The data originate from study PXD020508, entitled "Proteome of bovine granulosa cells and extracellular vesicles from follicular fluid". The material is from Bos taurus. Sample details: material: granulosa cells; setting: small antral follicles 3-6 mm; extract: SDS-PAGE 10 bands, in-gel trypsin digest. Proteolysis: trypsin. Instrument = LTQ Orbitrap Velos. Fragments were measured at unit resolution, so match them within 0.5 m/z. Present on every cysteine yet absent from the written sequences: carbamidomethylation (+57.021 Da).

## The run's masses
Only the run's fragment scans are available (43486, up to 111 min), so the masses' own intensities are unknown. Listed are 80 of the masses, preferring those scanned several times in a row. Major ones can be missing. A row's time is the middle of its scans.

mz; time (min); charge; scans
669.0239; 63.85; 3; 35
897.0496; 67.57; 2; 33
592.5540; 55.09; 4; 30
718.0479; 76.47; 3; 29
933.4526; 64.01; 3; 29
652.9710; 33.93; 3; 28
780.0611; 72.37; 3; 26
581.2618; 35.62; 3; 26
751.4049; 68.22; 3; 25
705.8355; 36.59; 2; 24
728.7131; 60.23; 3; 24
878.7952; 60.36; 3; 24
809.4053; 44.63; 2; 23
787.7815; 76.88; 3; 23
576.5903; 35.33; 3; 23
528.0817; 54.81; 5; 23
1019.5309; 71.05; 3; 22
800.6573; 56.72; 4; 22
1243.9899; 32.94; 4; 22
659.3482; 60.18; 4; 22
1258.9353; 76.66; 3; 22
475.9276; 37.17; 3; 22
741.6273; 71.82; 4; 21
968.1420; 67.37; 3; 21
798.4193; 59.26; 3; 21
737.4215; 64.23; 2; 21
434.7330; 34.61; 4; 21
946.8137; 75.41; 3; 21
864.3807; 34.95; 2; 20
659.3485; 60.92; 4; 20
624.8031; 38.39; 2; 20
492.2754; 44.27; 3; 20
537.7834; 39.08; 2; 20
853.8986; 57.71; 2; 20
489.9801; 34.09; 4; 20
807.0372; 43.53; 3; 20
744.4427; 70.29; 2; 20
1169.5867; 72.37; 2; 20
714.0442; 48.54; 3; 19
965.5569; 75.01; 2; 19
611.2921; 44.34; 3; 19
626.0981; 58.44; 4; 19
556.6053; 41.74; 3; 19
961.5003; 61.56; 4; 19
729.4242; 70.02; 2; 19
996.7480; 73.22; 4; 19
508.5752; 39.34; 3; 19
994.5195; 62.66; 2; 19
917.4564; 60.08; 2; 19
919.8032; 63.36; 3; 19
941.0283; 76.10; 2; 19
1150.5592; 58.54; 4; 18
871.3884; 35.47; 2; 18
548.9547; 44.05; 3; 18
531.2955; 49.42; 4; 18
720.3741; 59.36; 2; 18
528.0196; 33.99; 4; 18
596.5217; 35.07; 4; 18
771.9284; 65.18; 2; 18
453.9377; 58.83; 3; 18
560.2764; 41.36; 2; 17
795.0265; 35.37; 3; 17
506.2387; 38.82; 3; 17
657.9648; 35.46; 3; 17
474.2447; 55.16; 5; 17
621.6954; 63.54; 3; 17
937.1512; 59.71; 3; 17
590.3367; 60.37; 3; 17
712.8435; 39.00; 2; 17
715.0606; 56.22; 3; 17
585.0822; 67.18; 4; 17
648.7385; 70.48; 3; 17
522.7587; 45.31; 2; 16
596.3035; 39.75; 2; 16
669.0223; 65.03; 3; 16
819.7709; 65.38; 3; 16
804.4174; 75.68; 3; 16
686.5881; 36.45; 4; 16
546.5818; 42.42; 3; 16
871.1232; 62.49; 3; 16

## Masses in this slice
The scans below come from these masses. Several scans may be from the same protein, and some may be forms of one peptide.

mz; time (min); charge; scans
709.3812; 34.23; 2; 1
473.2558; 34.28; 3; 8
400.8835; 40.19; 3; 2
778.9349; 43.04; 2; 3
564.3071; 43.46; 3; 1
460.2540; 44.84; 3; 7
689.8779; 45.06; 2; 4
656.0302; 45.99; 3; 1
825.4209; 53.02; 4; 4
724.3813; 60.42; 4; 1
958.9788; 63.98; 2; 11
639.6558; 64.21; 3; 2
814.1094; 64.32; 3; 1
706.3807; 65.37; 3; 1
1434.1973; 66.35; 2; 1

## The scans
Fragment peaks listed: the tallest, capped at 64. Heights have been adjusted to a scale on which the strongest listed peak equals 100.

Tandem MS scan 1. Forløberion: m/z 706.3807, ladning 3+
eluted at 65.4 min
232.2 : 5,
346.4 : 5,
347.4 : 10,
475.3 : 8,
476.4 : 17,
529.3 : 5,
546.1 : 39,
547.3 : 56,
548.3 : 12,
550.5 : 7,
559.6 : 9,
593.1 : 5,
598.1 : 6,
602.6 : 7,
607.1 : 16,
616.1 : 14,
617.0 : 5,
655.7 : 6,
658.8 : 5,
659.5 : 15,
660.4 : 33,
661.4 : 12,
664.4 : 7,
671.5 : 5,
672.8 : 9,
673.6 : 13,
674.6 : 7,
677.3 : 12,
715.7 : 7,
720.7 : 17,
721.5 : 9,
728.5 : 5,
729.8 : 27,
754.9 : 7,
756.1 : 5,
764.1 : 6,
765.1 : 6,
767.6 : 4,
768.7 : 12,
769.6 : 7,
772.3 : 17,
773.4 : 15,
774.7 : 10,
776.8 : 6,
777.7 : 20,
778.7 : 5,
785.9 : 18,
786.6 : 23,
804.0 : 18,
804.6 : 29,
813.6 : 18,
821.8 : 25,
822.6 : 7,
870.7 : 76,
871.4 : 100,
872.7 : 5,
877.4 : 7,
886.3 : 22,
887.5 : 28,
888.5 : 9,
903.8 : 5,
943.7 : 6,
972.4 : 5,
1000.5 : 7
Interpreted peaks: 232.2 y2 +GR, 476.4 y4 +EN[Deamidated], 547.3 y5 +A, 660.4 y6 +L, 773.4 y7 +L, 887.5 y8 +N, 1000.5 y9 +I, 813.6 y15^2+, 559.6 b10^2+, 616.1 b11^2+ +I, 672.8 b12^2+ +N, 729.8 b13^2+ +L, 785.9 b14^2+ +L, 821.8 b15^2+ +A, 886.3 b16^2+ +E, 943.7 b17^2+ +N[Deamidated], 529.3 y5-18, 804.6 y15-18^2+, 475.3 b4-17, 548.3 y5 13C, 661.4 y6 13C, 888.5 y8 13C
Top candidate: EKFSPLTSNLINLLAEN[Deamidated]GR
Conf.: fairly high, 90%
Other contenders: EKFSPLTSNLIN[Deamidated]LLAENGR (very low, 5%)
These differ only in where the modification sits.
Protein: ATP synthase peripheral stalk subunit OSCP, mitochondrial (ATP5PO, P13621)

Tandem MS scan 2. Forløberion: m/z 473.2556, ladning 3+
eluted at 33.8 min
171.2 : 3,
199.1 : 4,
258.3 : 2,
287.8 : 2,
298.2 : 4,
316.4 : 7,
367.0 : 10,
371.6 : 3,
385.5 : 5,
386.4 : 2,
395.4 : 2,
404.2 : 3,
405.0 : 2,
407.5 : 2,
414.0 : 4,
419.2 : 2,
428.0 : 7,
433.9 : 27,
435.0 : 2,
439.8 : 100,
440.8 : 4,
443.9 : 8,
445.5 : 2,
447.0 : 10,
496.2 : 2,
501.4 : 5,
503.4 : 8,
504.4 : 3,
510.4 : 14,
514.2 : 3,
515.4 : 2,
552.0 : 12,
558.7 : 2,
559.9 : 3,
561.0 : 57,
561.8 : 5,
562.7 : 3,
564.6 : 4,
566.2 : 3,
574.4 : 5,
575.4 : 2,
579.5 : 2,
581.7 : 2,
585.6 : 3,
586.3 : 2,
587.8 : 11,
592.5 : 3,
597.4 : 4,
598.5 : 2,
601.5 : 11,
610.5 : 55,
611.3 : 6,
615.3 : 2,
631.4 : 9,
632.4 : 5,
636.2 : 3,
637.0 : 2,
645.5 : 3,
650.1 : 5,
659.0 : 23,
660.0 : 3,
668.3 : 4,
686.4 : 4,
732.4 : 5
Interpreted peaks: 404.2 y3 +KEK, 503.4 y4 +V, 574.4 y5 +A, 631.4 y6 +G, 732.4 y7 +T, 367.0 y7^2+, 510.4 y10^2+ +DTA, 561.0 y11^2+ +T, 610.5 y12^2+ +V, 659.0 y13^2+ +P, 439.8 y13^3+, 199.1 b2 +TP, 298.2 b3 +V, 514.2 b5 +TD, 615.3 b6 +T, 686.4 b7 +A, 552.0 y11-18^2+, 601.5 y12-18^2+, 171.2 a2, 504.4 y4 13C, 575.4 y5 13C, 632.4 y6 13C
Top candidate: TPVTDTATGAVKEK
Conf.: high, 99%
Other contenders: none
Protein: Very long-chain specific acyl-CoA dehydrogenase, mitochondrial (ACADVL, P48818)

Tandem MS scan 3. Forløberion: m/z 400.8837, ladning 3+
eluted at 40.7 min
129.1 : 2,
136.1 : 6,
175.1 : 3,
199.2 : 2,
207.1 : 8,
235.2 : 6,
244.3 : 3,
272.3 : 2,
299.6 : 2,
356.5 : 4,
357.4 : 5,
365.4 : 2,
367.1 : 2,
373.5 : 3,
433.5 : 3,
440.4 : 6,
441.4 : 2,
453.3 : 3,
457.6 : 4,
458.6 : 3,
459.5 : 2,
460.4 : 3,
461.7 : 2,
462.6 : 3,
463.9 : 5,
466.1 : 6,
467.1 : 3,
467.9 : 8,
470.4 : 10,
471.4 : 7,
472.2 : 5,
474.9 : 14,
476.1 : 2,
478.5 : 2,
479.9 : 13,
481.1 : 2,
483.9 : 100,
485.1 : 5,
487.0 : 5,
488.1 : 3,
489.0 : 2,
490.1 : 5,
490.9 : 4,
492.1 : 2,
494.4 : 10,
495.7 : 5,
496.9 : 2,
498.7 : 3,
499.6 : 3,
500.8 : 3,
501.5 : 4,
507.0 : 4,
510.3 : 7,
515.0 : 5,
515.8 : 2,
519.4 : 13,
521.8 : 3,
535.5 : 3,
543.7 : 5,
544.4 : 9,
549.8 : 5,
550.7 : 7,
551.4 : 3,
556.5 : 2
Interpreted peaks: 272.3 y2 +PR, 244.3 b2 +KD, 470.4 y4 or b4
Top candidate: KDLITCPTPR
Conf.: fairly high, 90%
Other contenders: none
Protein: Myelin transcription factor 1 like (MYT1L, A0AAA9TJ92)

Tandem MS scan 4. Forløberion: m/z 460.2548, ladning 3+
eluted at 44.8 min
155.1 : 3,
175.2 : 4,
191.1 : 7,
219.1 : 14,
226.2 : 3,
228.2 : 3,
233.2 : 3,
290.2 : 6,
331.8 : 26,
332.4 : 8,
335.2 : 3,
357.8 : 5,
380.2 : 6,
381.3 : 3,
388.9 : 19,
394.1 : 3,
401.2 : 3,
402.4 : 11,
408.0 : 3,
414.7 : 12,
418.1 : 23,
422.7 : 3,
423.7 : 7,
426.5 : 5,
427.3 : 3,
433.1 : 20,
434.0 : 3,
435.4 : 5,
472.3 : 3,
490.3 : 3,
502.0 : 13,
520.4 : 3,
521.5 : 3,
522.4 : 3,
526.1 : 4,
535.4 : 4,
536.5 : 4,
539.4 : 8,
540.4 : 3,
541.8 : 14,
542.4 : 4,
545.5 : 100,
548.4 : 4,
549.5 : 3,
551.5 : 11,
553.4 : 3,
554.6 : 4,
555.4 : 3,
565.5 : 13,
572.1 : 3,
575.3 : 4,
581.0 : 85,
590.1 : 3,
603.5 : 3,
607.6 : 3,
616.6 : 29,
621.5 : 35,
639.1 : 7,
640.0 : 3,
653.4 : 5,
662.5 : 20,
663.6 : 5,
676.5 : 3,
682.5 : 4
Interpreted peaks: 175.2 y1 +R, 402.4 y3 +VK, 565.5 y4 +Y, 662.5 y5 +P, 331.8 y5^2+, 388.9 y6^2+ +N, 502.0 y8^2+ +LL, 545.5 y9^2+ +S, 581.0 y10^2+ +A, 616.6 y11^2+ +A, 219.1 b2 +M[Oxidation]A, 290.2 b3 +A, 490.3 b5 +SL, 472.3 b5-18, 663.6 y5 13C
Top candidate: M[Oxidation]AASLLNPYVKR
Conf.: high, 99%
Other contenders: none
Protein: ATP synthase peripheral stalk subunit OSCP, mitochondrial (ATP5PO, P13621)

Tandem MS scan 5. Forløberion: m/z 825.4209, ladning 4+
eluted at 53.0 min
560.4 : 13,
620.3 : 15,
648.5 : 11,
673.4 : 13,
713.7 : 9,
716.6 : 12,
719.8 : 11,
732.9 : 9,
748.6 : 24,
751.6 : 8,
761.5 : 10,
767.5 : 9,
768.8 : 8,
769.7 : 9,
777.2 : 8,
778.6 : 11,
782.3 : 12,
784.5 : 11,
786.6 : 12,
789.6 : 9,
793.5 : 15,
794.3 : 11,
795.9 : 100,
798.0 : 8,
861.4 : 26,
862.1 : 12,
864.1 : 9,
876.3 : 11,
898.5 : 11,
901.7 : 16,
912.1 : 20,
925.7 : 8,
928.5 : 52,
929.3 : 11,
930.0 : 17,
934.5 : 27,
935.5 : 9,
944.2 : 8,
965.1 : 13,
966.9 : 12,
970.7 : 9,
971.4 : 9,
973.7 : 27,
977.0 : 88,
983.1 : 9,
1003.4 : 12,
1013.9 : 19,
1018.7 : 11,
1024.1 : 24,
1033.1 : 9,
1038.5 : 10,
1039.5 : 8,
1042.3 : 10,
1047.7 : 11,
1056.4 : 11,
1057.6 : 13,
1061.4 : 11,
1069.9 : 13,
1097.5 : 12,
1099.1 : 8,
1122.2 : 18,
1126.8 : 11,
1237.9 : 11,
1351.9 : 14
Interpreted peaks: 560.4 y4, 673.4 y5 +I, 934.5 y7 +NF, 1047.7 y8 +I, 861.4 y15^2+, 930.0 y16^2+ +H, 973.7 y17^2+ +S, 1024.1 y18^2+ +T, 1122.2 y20^2+ +PV, 1237.9 y23^2+ +GSS, 1351.9 y25^2+ +LD, 977.0 y27^3+ +PE, 789.6 b15^2+, 1126.8 b22^2+, 935.5 y7 13C
Top candidate: KIEPELDGSSPVTSHDSSTNGLINFIKQER
Conf.: high, 99%
Other contenders: none
Protein: Glucose-6-phosphate isomerase (GPI, Q3ZBD7)

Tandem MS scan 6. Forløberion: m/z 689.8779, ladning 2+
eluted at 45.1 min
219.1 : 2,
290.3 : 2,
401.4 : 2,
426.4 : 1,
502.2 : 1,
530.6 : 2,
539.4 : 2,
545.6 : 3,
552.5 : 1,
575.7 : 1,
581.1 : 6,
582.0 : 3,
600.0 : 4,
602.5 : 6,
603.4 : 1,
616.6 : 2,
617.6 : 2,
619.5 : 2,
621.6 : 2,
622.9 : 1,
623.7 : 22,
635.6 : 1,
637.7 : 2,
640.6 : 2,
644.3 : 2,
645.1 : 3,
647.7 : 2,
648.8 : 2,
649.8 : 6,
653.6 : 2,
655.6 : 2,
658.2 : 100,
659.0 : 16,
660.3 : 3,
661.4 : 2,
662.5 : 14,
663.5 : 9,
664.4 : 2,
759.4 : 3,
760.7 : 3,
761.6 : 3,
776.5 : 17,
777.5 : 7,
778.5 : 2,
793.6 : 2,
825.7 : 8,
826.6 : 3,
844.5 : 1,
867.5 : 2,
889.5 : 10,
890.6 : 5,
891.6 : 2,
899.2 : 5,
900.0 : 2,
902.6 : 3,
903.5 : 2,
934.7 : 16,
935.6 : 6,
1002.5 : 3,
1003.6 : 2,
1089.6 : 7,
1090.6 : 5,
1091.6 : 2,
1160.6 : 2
Interpreted peaks: 662.5 y5, 776.5 y6 +N, 889.5 y7 +L, 1002.5 y8 +L, 1089.6 y9 +S, 1160.6 y10 +A, 219.1 b2 +M[Oxidation]A, 759.4 y6-17, 777.5 y6 13C, 890.6 y7 13C, 1003.6 y8 13C, 1090.6 y9 13C
Top candidate: M[Oxidation]AASLLNPYVKR
Conf.: high, 99%
Other contenders: none
Protein: ATP synthase peripheral stalk subunit OSCP, mitochondrial (ATP5PO, P13621)

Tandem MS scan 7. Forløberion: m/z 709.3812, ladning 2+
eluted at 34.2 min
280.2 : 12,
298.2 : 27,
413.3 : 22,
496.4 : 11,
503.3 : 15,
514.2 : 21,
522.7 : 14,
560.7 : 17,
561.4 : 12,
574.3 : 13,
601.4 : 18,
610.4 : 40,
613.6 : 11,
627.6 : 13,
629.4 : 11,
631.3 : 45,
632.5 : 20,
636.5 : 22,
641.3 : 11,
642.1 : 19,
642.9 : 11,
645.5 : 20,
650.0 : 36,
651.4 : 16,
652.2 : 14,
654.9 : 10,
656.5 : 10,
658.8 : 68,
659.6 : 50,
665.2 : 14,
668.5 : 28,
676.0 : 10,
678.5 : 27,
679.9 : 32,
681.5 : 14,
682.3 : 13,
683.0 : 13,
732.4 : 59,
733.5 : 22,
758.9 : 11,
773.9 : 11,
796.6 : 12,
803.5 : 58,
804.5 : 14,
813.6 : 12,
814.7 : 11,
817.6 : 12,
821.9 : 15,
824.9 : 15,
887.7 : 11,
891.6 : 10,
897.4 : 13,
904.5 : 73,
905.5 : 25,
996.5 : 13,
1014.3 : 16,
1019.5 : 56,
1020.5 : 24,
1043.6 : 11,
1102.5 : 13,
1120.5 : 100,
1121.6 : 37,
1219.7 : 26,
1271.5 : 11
Same neutral mass as scan 2, at another charge and at about the same time. The peaks in common include that scan's b5, y4, y5, y6, y7, y11^2+, y12^2+ and y13^2+.
Interpreted peaks: 503.3 y4, 574.3 y5 +A, 631.3 y6 +G, 732.4 y7 +T, 803.5 y8 +A, 904.5 y9 +T, 1019.5 y10 +D, 1120.5 y11 +T, 560.7 y11^2+, 1219.7 y12 +V, 610.4 y12^2+, 658.8 y13^2+ +P, 298.2 b3 +TPV, 514.2 b5 +TD, 1271.5 b13, 636.5 b13^2+, 897.4 b10-18, 996.5 b11-18, 632.5 y6 13C, 733.5 y7 13C, 804.5 y8 13C, 905.5 y9 13C, 1020.5 y10 13C, 1121.6 y11 13C
Top candidate: TPVTDTATGAVKEK
Conf.: high, 99%
Other contenders: none
Protein: Very long-chain specific acyl-CoA dehydrogenase, mitochondrial (ACADVL, P48818)

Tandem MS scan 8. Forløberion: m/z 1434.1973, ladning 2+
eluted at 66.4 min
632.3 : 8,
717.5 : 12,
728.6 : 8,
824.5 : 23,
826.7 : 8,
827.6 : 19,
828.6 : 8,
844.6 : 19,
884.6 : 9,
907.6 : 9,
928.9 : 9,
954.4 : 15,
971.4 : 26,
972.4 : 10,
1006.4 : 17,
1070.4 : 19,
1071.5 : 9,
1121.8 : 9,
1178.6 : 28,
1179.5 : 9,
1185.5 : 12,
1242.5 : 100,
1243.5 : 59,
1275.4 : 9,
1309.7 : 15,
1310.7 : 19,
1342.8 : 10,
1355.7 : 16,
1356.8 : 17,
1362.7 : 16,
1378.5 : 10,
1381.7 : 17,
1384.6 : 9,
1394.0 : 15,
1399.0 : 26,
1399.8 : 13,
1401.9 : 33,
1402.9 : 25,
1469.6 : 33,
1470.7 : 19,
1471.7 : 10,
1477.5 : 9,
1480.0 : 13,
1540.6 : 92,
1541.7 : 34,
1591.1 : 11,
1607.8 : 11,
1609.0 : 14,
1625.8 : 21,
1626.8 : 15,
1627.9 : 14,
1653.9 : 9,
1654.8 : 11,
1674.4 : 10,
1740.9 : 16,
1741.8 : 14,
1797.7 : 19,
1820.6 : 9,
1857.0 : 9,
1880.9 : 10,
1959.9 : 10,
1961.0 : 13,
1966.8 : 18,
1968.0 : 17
Interpreted peaks: 824.5 y8, 971.4 y9 +M[Oxidation], 1070.4 y10 +V, 1185.5 y11 +D, 1242.5 y12 +G, 1355.7 y13 +I, 1469.6 y14 +N, 1540.6 y15 +A, 1653.9 y16 +I, 1740.9 y17 +S, 1966.8 y19 +PE, 632.3 b5, 844.6 b7 +LV, 1625.8 b15, 1797.7 b17 +GD, 954.4 y9-17, 1309.7 b12-18, 1310.7 b12-17, 1381.7 b13-17, 1607.8 b15-18, 972.4 y9 13C, 1071.5 y10 13C, 1243.5 y12 13C, 1356.8 y13 13C, 1470.7 y14 13C, 1541.7 y15 13C, 1626.8 b15 13C, 1741.8 y17 13C
Top candidate: LFENQLVGPESIANIGDVM[Oxidation]FTGTADGR
Conf.: high, 99%
Other contenders: none
Protein: Adipocyte plasma membrane-associated protein (APMAP, Q3T0E5)

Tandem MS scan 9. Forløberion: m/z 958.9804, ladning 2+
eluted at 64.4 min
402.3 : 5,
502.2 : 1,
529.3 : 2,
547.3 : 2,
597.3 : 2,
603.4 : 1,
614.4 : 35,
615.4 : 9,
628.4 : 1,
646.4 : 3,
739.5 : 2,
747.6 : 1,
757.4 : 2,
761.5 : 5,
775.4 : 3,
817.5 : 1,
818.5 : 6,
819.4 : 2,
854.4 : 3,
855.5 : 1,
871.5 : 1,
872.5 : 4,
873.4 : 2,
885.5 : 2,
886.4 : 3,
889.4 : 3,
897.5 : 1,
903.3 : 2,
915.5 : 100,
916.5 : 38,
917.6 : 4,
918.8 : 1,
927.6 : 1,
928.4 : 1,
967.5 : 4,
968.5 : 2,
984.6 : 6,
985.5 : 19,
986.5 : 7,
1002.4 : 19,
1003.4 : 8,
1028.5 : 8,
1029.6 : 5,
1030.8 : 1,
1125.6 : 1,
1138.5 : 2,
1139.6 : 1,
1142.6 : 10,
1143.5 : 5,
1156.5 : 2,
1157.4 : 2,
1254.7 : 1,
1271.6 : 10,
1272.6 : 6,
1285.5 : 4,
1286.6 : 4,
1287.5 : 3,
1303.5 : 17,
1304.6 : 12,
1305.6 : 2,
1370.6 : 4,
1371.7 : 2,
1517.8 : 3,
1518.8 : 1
Interpreted peaks: 402.3 y3 +NIR, 614.4 y5 +PD, 761.5 y6 +F, 818.5 y7 +G, 915.5 y8 +P, 1028.5 y9 +L, 1142.6 y10 +N, 1271.6 y11 +E, 1370.6 y12 +V, 1517.8 y13 +F, 646.4 b7, 775.4 b8 +E, 889.4 b9 +N, 1002.4 b10 +L, 1303.5 b13 +PGF, 757.4 b8-18, 872.5 b9-17, 984.6 b10-18, 985.5 b10-17, 1285.5 b13-18, 1286.6 b13-17, 615.4 y5 13C, 819.4 y7 13C, 873.4 b9-17 13C, 916.5 y8 13C, 986.5 b10-17 13C, 1003.4 b10 13C, 1029.6 y9 13C, 1143.5 y10 13C, 1272.6 y11 13C, 1287.5 b13-17 13C, 1304.6 b13 13C, 1371.7 y12 13C, 1518.8 y13 13C
Top candidate: GGADVFVENLPGFPDNIR
Conf.: high, 99%
Other contenders: none
Protein: Adipocyte plasma membrane-associated protein (APMAP, Q3T0E5)

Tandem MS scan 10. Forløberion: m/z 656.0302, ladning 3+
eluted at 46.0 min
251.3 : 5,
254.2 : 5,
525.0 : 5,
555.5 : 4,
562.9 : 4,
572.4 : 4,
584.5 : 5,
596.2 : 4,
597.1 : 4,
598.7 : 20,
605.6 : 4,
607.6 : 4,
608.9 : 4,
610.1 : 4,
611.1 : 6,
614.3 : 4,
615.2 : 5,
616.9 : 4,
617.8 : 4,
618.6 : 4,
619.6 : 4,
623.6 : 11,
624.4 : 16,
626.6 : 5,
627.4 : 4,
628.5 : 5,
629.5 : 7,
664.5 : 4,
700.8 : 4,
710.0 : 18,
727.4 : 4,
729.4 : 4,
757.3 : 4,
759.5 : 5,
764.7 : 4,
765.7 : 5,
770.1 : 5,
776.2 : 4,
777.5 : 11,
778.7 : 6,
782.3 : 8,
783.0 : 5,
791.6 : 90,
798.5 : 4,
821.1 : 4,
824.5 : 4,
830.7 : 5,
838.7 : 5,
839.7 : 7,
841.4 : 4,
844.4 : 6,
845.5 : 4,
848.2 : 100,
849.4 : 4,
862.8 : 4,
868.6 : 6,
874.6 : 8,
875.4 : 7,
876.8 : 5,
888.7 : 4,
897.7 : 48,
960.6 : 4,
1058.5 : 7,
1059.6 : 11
Interpreted peaks: 664.5 y5, 777.5 y6 +I, 616.9 y10^2+, 710.0 y12^2+ +EG, 791.6 y13^2+ +Y, 848.2 y14^2+ +I, 897.7 y15^2+ +V, 598.7 y15^3+, 782.3 y13-18^2+, 254.2 b3-18, 778.7 y6 13C
Top candidate: ATVIYEGERVAIQNKFK
Conf.: fairly high, 90%
Other contenders: none
Protein: Beta-2-glycoprotein 1 (APOH, P17690)

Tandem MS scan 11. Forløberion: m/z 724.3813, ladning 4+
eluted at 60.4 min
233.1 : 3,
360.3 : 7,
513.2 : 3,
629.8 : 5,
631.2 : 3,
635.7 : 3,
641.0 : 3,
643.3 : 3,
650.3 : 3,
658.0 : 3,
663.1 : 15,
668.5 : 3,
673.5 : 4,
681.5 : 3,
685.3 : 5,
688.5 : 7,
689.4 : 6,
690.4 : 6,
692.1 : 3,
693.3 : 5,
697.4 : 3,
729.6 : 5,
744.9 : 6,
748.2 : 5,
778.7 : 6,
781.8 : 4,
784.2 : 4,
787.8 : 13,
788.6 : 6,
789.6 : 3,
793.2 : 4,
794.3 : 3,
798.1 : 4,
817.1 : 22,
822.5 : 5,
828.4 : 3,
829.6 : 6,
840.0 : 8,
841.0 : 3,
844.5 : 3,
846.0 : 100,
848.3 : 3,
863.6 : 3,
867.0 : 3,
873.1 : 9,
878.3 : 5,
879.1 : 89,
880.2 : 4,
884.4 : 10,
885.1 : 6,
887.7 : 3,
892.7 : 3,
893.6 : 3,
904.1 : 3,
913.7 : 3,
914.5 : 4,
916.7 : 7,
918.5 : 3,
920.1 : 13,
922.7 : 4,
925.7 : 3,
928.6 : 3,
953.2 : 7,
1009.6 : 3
Interpreted peaks: 729.6 y7, 663.1 y13^2+, 748.2 y15^2+ +AV, 884.4 y17^2+ +SW, 953.2 y18^2+ +H, 817.1 y23^3+, 846.0 y24^3+ +S, 879.1 y25^3+ +V, 360.3 b3 +M[Oxidation]LV, 840.0 y24-18^3+, 873.1 y25-18^3+
Top candidate: M[Oxidation]LVSSEDVLHSWAVPSLGLKTDAIPGR
Conf.: high, 98%
Other contenders: none
Protein: Cytochrome c oxidase subunit 2 (MT-CO2, P68530)

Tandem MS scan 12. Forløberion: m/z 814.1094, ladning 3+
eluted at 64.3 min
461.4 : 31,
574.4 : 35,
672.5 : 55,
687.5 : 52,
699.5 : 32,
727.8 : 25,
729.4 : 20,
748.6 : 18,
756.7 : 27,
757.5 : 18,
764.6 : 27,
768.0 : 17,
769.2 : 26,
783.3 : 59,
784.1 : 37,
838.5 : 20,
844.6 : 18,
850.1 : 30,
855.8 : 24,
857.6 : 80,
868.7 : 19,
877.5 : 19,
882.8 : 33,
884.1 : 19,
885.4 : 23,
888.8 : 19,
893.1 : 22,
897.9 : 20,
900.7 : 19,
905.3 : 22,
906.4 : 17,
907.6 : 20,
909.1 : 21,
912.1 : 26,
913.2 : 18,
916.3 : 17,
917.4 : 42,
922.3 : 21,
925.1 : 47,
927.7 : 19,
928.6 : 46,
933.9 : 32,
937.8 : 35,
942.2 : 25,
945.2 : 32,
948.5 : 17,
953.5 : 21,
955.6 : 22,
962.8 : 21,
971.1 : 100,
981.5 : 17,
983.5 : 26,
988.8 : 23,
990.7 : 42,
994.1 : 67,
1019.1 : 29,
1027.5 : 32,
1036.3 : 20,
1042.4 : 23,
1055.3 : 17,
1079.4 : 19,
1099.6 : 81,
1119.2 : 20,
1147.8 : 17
Interpreted peaks: 461.4 y5, 574.4 y6 +L, 687.5 y7 +L, 857.6 y9 +GL, 928.6 y10 +A, 672.5 y14^2+, 729.4 y15^2+ +N, 850.1 y17^2+ +LK, 971.1 y20^2+ +GNA, 1027.5 y21^2+ +L, 983.5 b10, 877.5 b18^2+, 933.9 b19^2+ +L, 990.7 b20^2+ +L, 1119.2 b23^2+ +GEA, 838.5 b9-17, 868.7 b18-18^2+, 955.6 a10, 1099.6 y12 or y23^2+
Top candidate: ELSGLGNALKNPFGNAGLLLGEAGK
Conf.: high, 99%
Other contenders: none
Protein: Very long-chain specific acyl-CoA dehydrogenase, mitochondrial (ACADVL, P48818)

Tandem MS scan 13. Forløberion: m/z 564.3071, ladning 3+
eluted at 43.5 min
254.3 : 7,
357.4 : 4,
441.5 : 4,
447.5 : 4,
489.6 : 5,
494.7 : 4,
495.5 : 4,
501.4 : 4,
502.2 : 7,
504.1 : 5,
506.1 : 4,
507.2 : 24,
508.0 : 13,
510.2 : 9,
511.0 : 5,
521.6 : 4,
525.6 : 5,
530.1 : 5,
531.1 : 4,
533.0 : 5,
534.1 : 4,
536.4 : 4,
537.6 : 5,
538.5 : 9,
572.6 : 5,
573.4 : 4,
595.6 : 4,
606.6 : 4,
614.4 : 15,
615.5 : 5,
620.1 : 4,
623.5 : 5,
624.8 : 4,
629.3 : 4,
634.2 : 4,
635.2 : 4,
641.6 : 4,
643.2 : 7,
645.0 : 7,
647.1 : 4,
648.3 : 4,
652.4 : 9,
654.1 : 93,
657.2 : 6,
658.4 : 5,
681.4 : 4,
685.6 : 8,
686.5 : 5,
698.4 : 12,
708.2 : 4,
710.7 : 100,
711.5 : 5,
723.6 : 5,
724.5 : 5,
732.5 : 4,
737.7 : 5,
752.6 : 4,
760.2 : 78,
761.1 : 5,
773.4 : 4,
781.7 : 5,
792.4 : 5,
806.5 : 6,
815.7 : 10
Relative to scan 10, this peptide measures about 275.17 Da lighter. Shifted by that mass, divided by the ion's charge: that scan's y6 to 502.2 (y4 here), y13^2+ to 654.1 (y11^2+ here), y14^2+ to 710.7 (y12^2+ here), y15^2+ to 760.2 (y13^2+ here), y15^3+ to 507.2 (y13^3+ here).
Interpreted peaks: 502.2 y4, 654.1 y11^2+, 710.7 y12^2+ +I, 760.2 y13^2+ +V, 507.2 y13^3+, 510.2 b9^2+
Top candidate: ATVIYEGERVAIQNK
Conf.: high, 99%
Other contenders: none
Protein: Beta-2-glycoprotein 1 (APOH, P17690)

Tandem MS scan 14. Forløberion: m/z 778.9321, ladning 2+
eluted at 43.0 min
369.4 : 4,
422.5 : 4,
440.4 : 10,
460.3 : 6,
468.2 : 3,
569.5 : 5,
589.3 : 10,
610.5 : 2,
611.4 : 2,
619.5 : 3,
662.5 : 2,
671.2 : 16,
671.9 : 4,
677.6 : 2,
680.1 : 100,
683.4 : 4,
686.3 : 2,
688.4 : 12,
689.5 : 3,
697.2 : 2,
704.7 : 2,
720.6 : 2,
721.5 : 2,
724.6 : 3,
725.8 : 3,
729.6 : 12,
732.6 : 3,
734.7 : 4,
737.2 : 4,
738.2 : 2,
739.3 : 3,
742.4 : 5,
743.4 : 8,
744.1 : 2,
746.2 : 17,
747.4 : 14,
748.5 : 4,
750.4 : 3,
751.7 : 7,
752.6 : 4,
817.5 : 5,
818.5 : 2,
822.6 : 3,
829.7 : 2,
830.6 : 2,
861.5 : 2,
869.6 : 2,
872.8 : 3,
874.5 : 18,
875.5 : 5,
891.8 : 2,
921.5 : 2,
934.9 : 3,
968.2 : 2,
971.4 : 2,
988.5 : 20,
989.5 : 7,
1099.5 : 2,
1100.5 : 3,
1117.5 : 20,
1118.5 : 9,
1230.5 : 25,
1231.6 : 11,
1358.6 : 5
Interpreted peaks: 460.3 y4, 589.3 y5 +E, 688.4 y6 +V, 817.5 y7 +E, 874.5 y8 +G, 988.5 y9 +N, 1117.5 y10 +E, 1230.5 y11 +L, 1358.6 y12 +K, 680.1 y12^2+, 729.6 y13^2+ +V, 440.4 b4, 569.5 b5 +E, 683.4 b6 +N, 869.6 b8 +GE, 971.4 y9-17, 1099.5 y10-18, 1100.5 y10-17, 689.5 y6 13C, 818.5 y7 13C, 875.5 y8 13C, 989.5 y9 13C, 1118.5 y10 13C, 1231.6 y11 13C
Top candidate: VVKLENGEVETIAR
Conf.: high, 99%
Other contenders: none
Protein: Adipocyte plasma membrane-associated protein (APMAP, Q3T0E5)

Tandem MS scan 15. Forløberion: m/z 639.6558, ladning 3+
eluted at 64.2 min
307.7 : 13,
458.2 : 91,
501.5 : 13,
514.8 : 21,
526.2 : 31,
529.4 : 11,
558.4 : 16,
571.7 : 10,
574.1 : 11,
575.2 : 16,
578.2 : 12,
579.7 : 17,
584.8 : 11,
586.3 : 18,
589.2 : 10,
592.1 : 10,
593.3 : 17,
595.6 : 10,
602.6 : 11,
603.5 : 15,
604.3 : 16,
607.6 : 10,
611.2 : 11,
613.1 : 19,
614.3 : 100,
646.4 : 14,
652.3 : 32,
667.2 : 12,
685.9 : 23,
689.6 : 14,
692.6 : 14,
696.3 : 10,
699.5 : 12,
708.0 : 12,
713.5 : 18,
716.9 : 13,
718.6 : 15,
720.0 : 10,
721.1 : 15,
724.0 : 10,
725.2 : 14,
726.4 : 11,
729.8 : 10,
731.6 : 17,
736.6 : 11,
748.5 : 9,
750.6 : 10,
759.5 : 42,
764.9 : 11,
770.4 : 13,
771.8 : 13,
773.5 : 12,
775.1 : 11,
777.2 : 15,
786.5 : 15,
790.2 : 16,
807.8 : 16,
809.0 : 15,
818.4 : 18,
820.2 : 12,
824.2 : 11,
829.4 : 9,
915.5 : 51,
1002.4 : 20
The same neutral mass as scan 9, in a different charge state and at about the same time. Shared peaks include that scan's b7, b10, y5, y7 and y8.
Interpreted peaks: 614.3 y5, 818.4 y7 +GF, 915.5 y8 +P, 458.2 y8^2+, 514.8 y9^2+ +L, 685.9 y12^2+ +VEN, 759.5 y13^2+ +F, 646.4 b7, 1002.4 b10 +ENL, 652.3 b13^2+ +PGF
Top candidate: GGADVFVENLPGFPDNIR
Conf.: high, 99%
Other contenders: none
Protein: Adipocyte plasma membrane-associated protein (APMAP, Q3T0E5)

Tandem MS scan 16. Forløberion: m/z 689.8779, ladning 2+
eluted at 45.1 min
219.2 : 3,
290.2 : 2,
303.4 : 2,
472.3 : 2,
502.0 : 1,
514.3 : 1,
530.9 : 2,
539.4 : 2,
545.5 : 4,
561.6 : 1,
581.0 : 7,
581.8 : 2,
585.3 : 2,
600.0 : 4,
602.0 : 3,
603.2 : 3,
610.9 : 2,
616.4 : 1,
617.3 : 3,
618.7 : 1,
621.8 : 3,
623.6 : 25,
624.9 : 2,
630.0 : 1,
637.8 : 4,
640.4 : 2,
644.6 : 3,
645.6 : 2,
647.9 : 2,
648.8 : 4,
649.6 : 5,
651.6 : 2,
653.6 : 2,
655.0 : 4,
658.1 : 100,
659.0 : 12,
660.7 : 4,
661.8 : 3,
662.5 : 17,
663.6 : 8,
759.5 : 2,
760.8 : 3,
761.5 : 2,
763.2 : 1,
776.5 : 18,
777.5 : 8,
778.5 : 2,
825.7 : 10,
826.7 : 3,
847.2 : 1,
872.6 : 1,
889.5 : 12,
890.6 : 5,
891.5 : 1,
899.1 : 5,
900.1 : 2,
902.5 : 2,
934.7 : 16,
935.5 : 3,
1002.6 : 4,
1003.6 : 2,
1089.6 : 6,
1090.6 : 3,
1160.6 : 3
The same precursor as scan 6 and at about the same time. The peaks in common include that scan's b2, y5, y6, y7, y8, y9 and y10.
Interpreted peaks: 662.5 y5, 776.5 y6 +N, 889.5 y7 +L, 1002.6 y8 +L, 1089.6 y9 +S, 545.5 y9^2+, 1160.6 y10 +A, 581.0 y10^2+, 219.2 b2 +M[Oxidation]A, 290.2 b3 +A, 759.5 y6-17, 585.3 b6-18, 663.6 y5 13C, 777.5 y6 13C, 890.6 y7 13C, 1003.6 y8 13C, 1090.6 y9 13C
Top candidate: M[Oxidation]AASLLNPYVKR
Conf.: high, 99%
Other contenders: none
Protein: ATP synthase peripheral stalk subunit OSCP, mitochondrial (ATP5PO, P13621)

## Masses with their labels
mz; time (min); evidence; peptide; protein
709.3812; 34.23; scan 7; TPVTDTATGAVKEK; ACADVL
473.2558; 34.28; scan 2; TPVTDTATGAVKEK; ACADVL
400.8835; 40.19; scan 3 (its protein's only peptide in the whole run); KDLITCPTPR; MYT1L (rests on one peptide)
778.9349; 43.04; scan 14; VVKLENGEVETIAR; APMAP
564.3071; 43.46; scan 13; ATVIYEGERVAIQNK; APOH
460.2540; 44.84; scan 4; M[Oxidation]AASLLNPYVKR; ATP5PO
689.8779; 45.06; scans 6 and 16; M[Oxidation]AASLLNPYVKR; ATP5PO
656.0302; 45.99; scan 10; ATVIYEGERVAIQNKFK; APOH
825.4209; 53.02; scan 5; KIEPELDGSSPVTSHDSSTNGLINFIKQER; GPI
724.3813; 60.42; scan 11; M[Oxidation]LVSSEDVLHSWAVPSLGLKTDAIPGR; MT-CO2
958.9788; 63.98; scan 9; GGADVFVENLPGFPDNIR; APMAP
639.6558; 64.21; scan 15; GGADVFVENLPGFPDNIR; APMAP
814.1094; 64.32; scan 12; ELSGLGNALKNPFGNAGLLLGEAGK; ACADVL
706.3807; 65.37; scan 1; EKFSPLTSNLINLLAEN[Deamidated]GR (site uncertain); ATP5PO
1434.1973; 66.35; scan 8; LFENQLVGPESIANIGDVM[Oxidation]FTGTADGR; APMAP

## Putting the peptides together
- Scans 1, 4, 6 and 16: 2 peptides of ATP synthase peripheral stalk subunit OSCP, mitochondrial (ATP5PO, P13621). These scans cover residues 74-85 and 99-117 of its 213 residues.
- Scans 2, 7 and 12: 2 peptides of Very long-chain specific acyl-CoA dehydrogenase, mitochondrial (ACADVL, P48818). These scans cover residues 265-278 and 483-507 of its 655 residues.
- Scans 8, 9, 14 and 15: 3 peptides of Adipocyte plasma membrane-associated protein (APMAP, Q3T0E5). These scans cover residues 93-133 and 291-308 of its 412 residues.
- Scans 10 and 13: 2 peptides of Beta-2-glycoprotein 1 (APOH, P17690). These scans cover residues 271-287 of its 345 residues.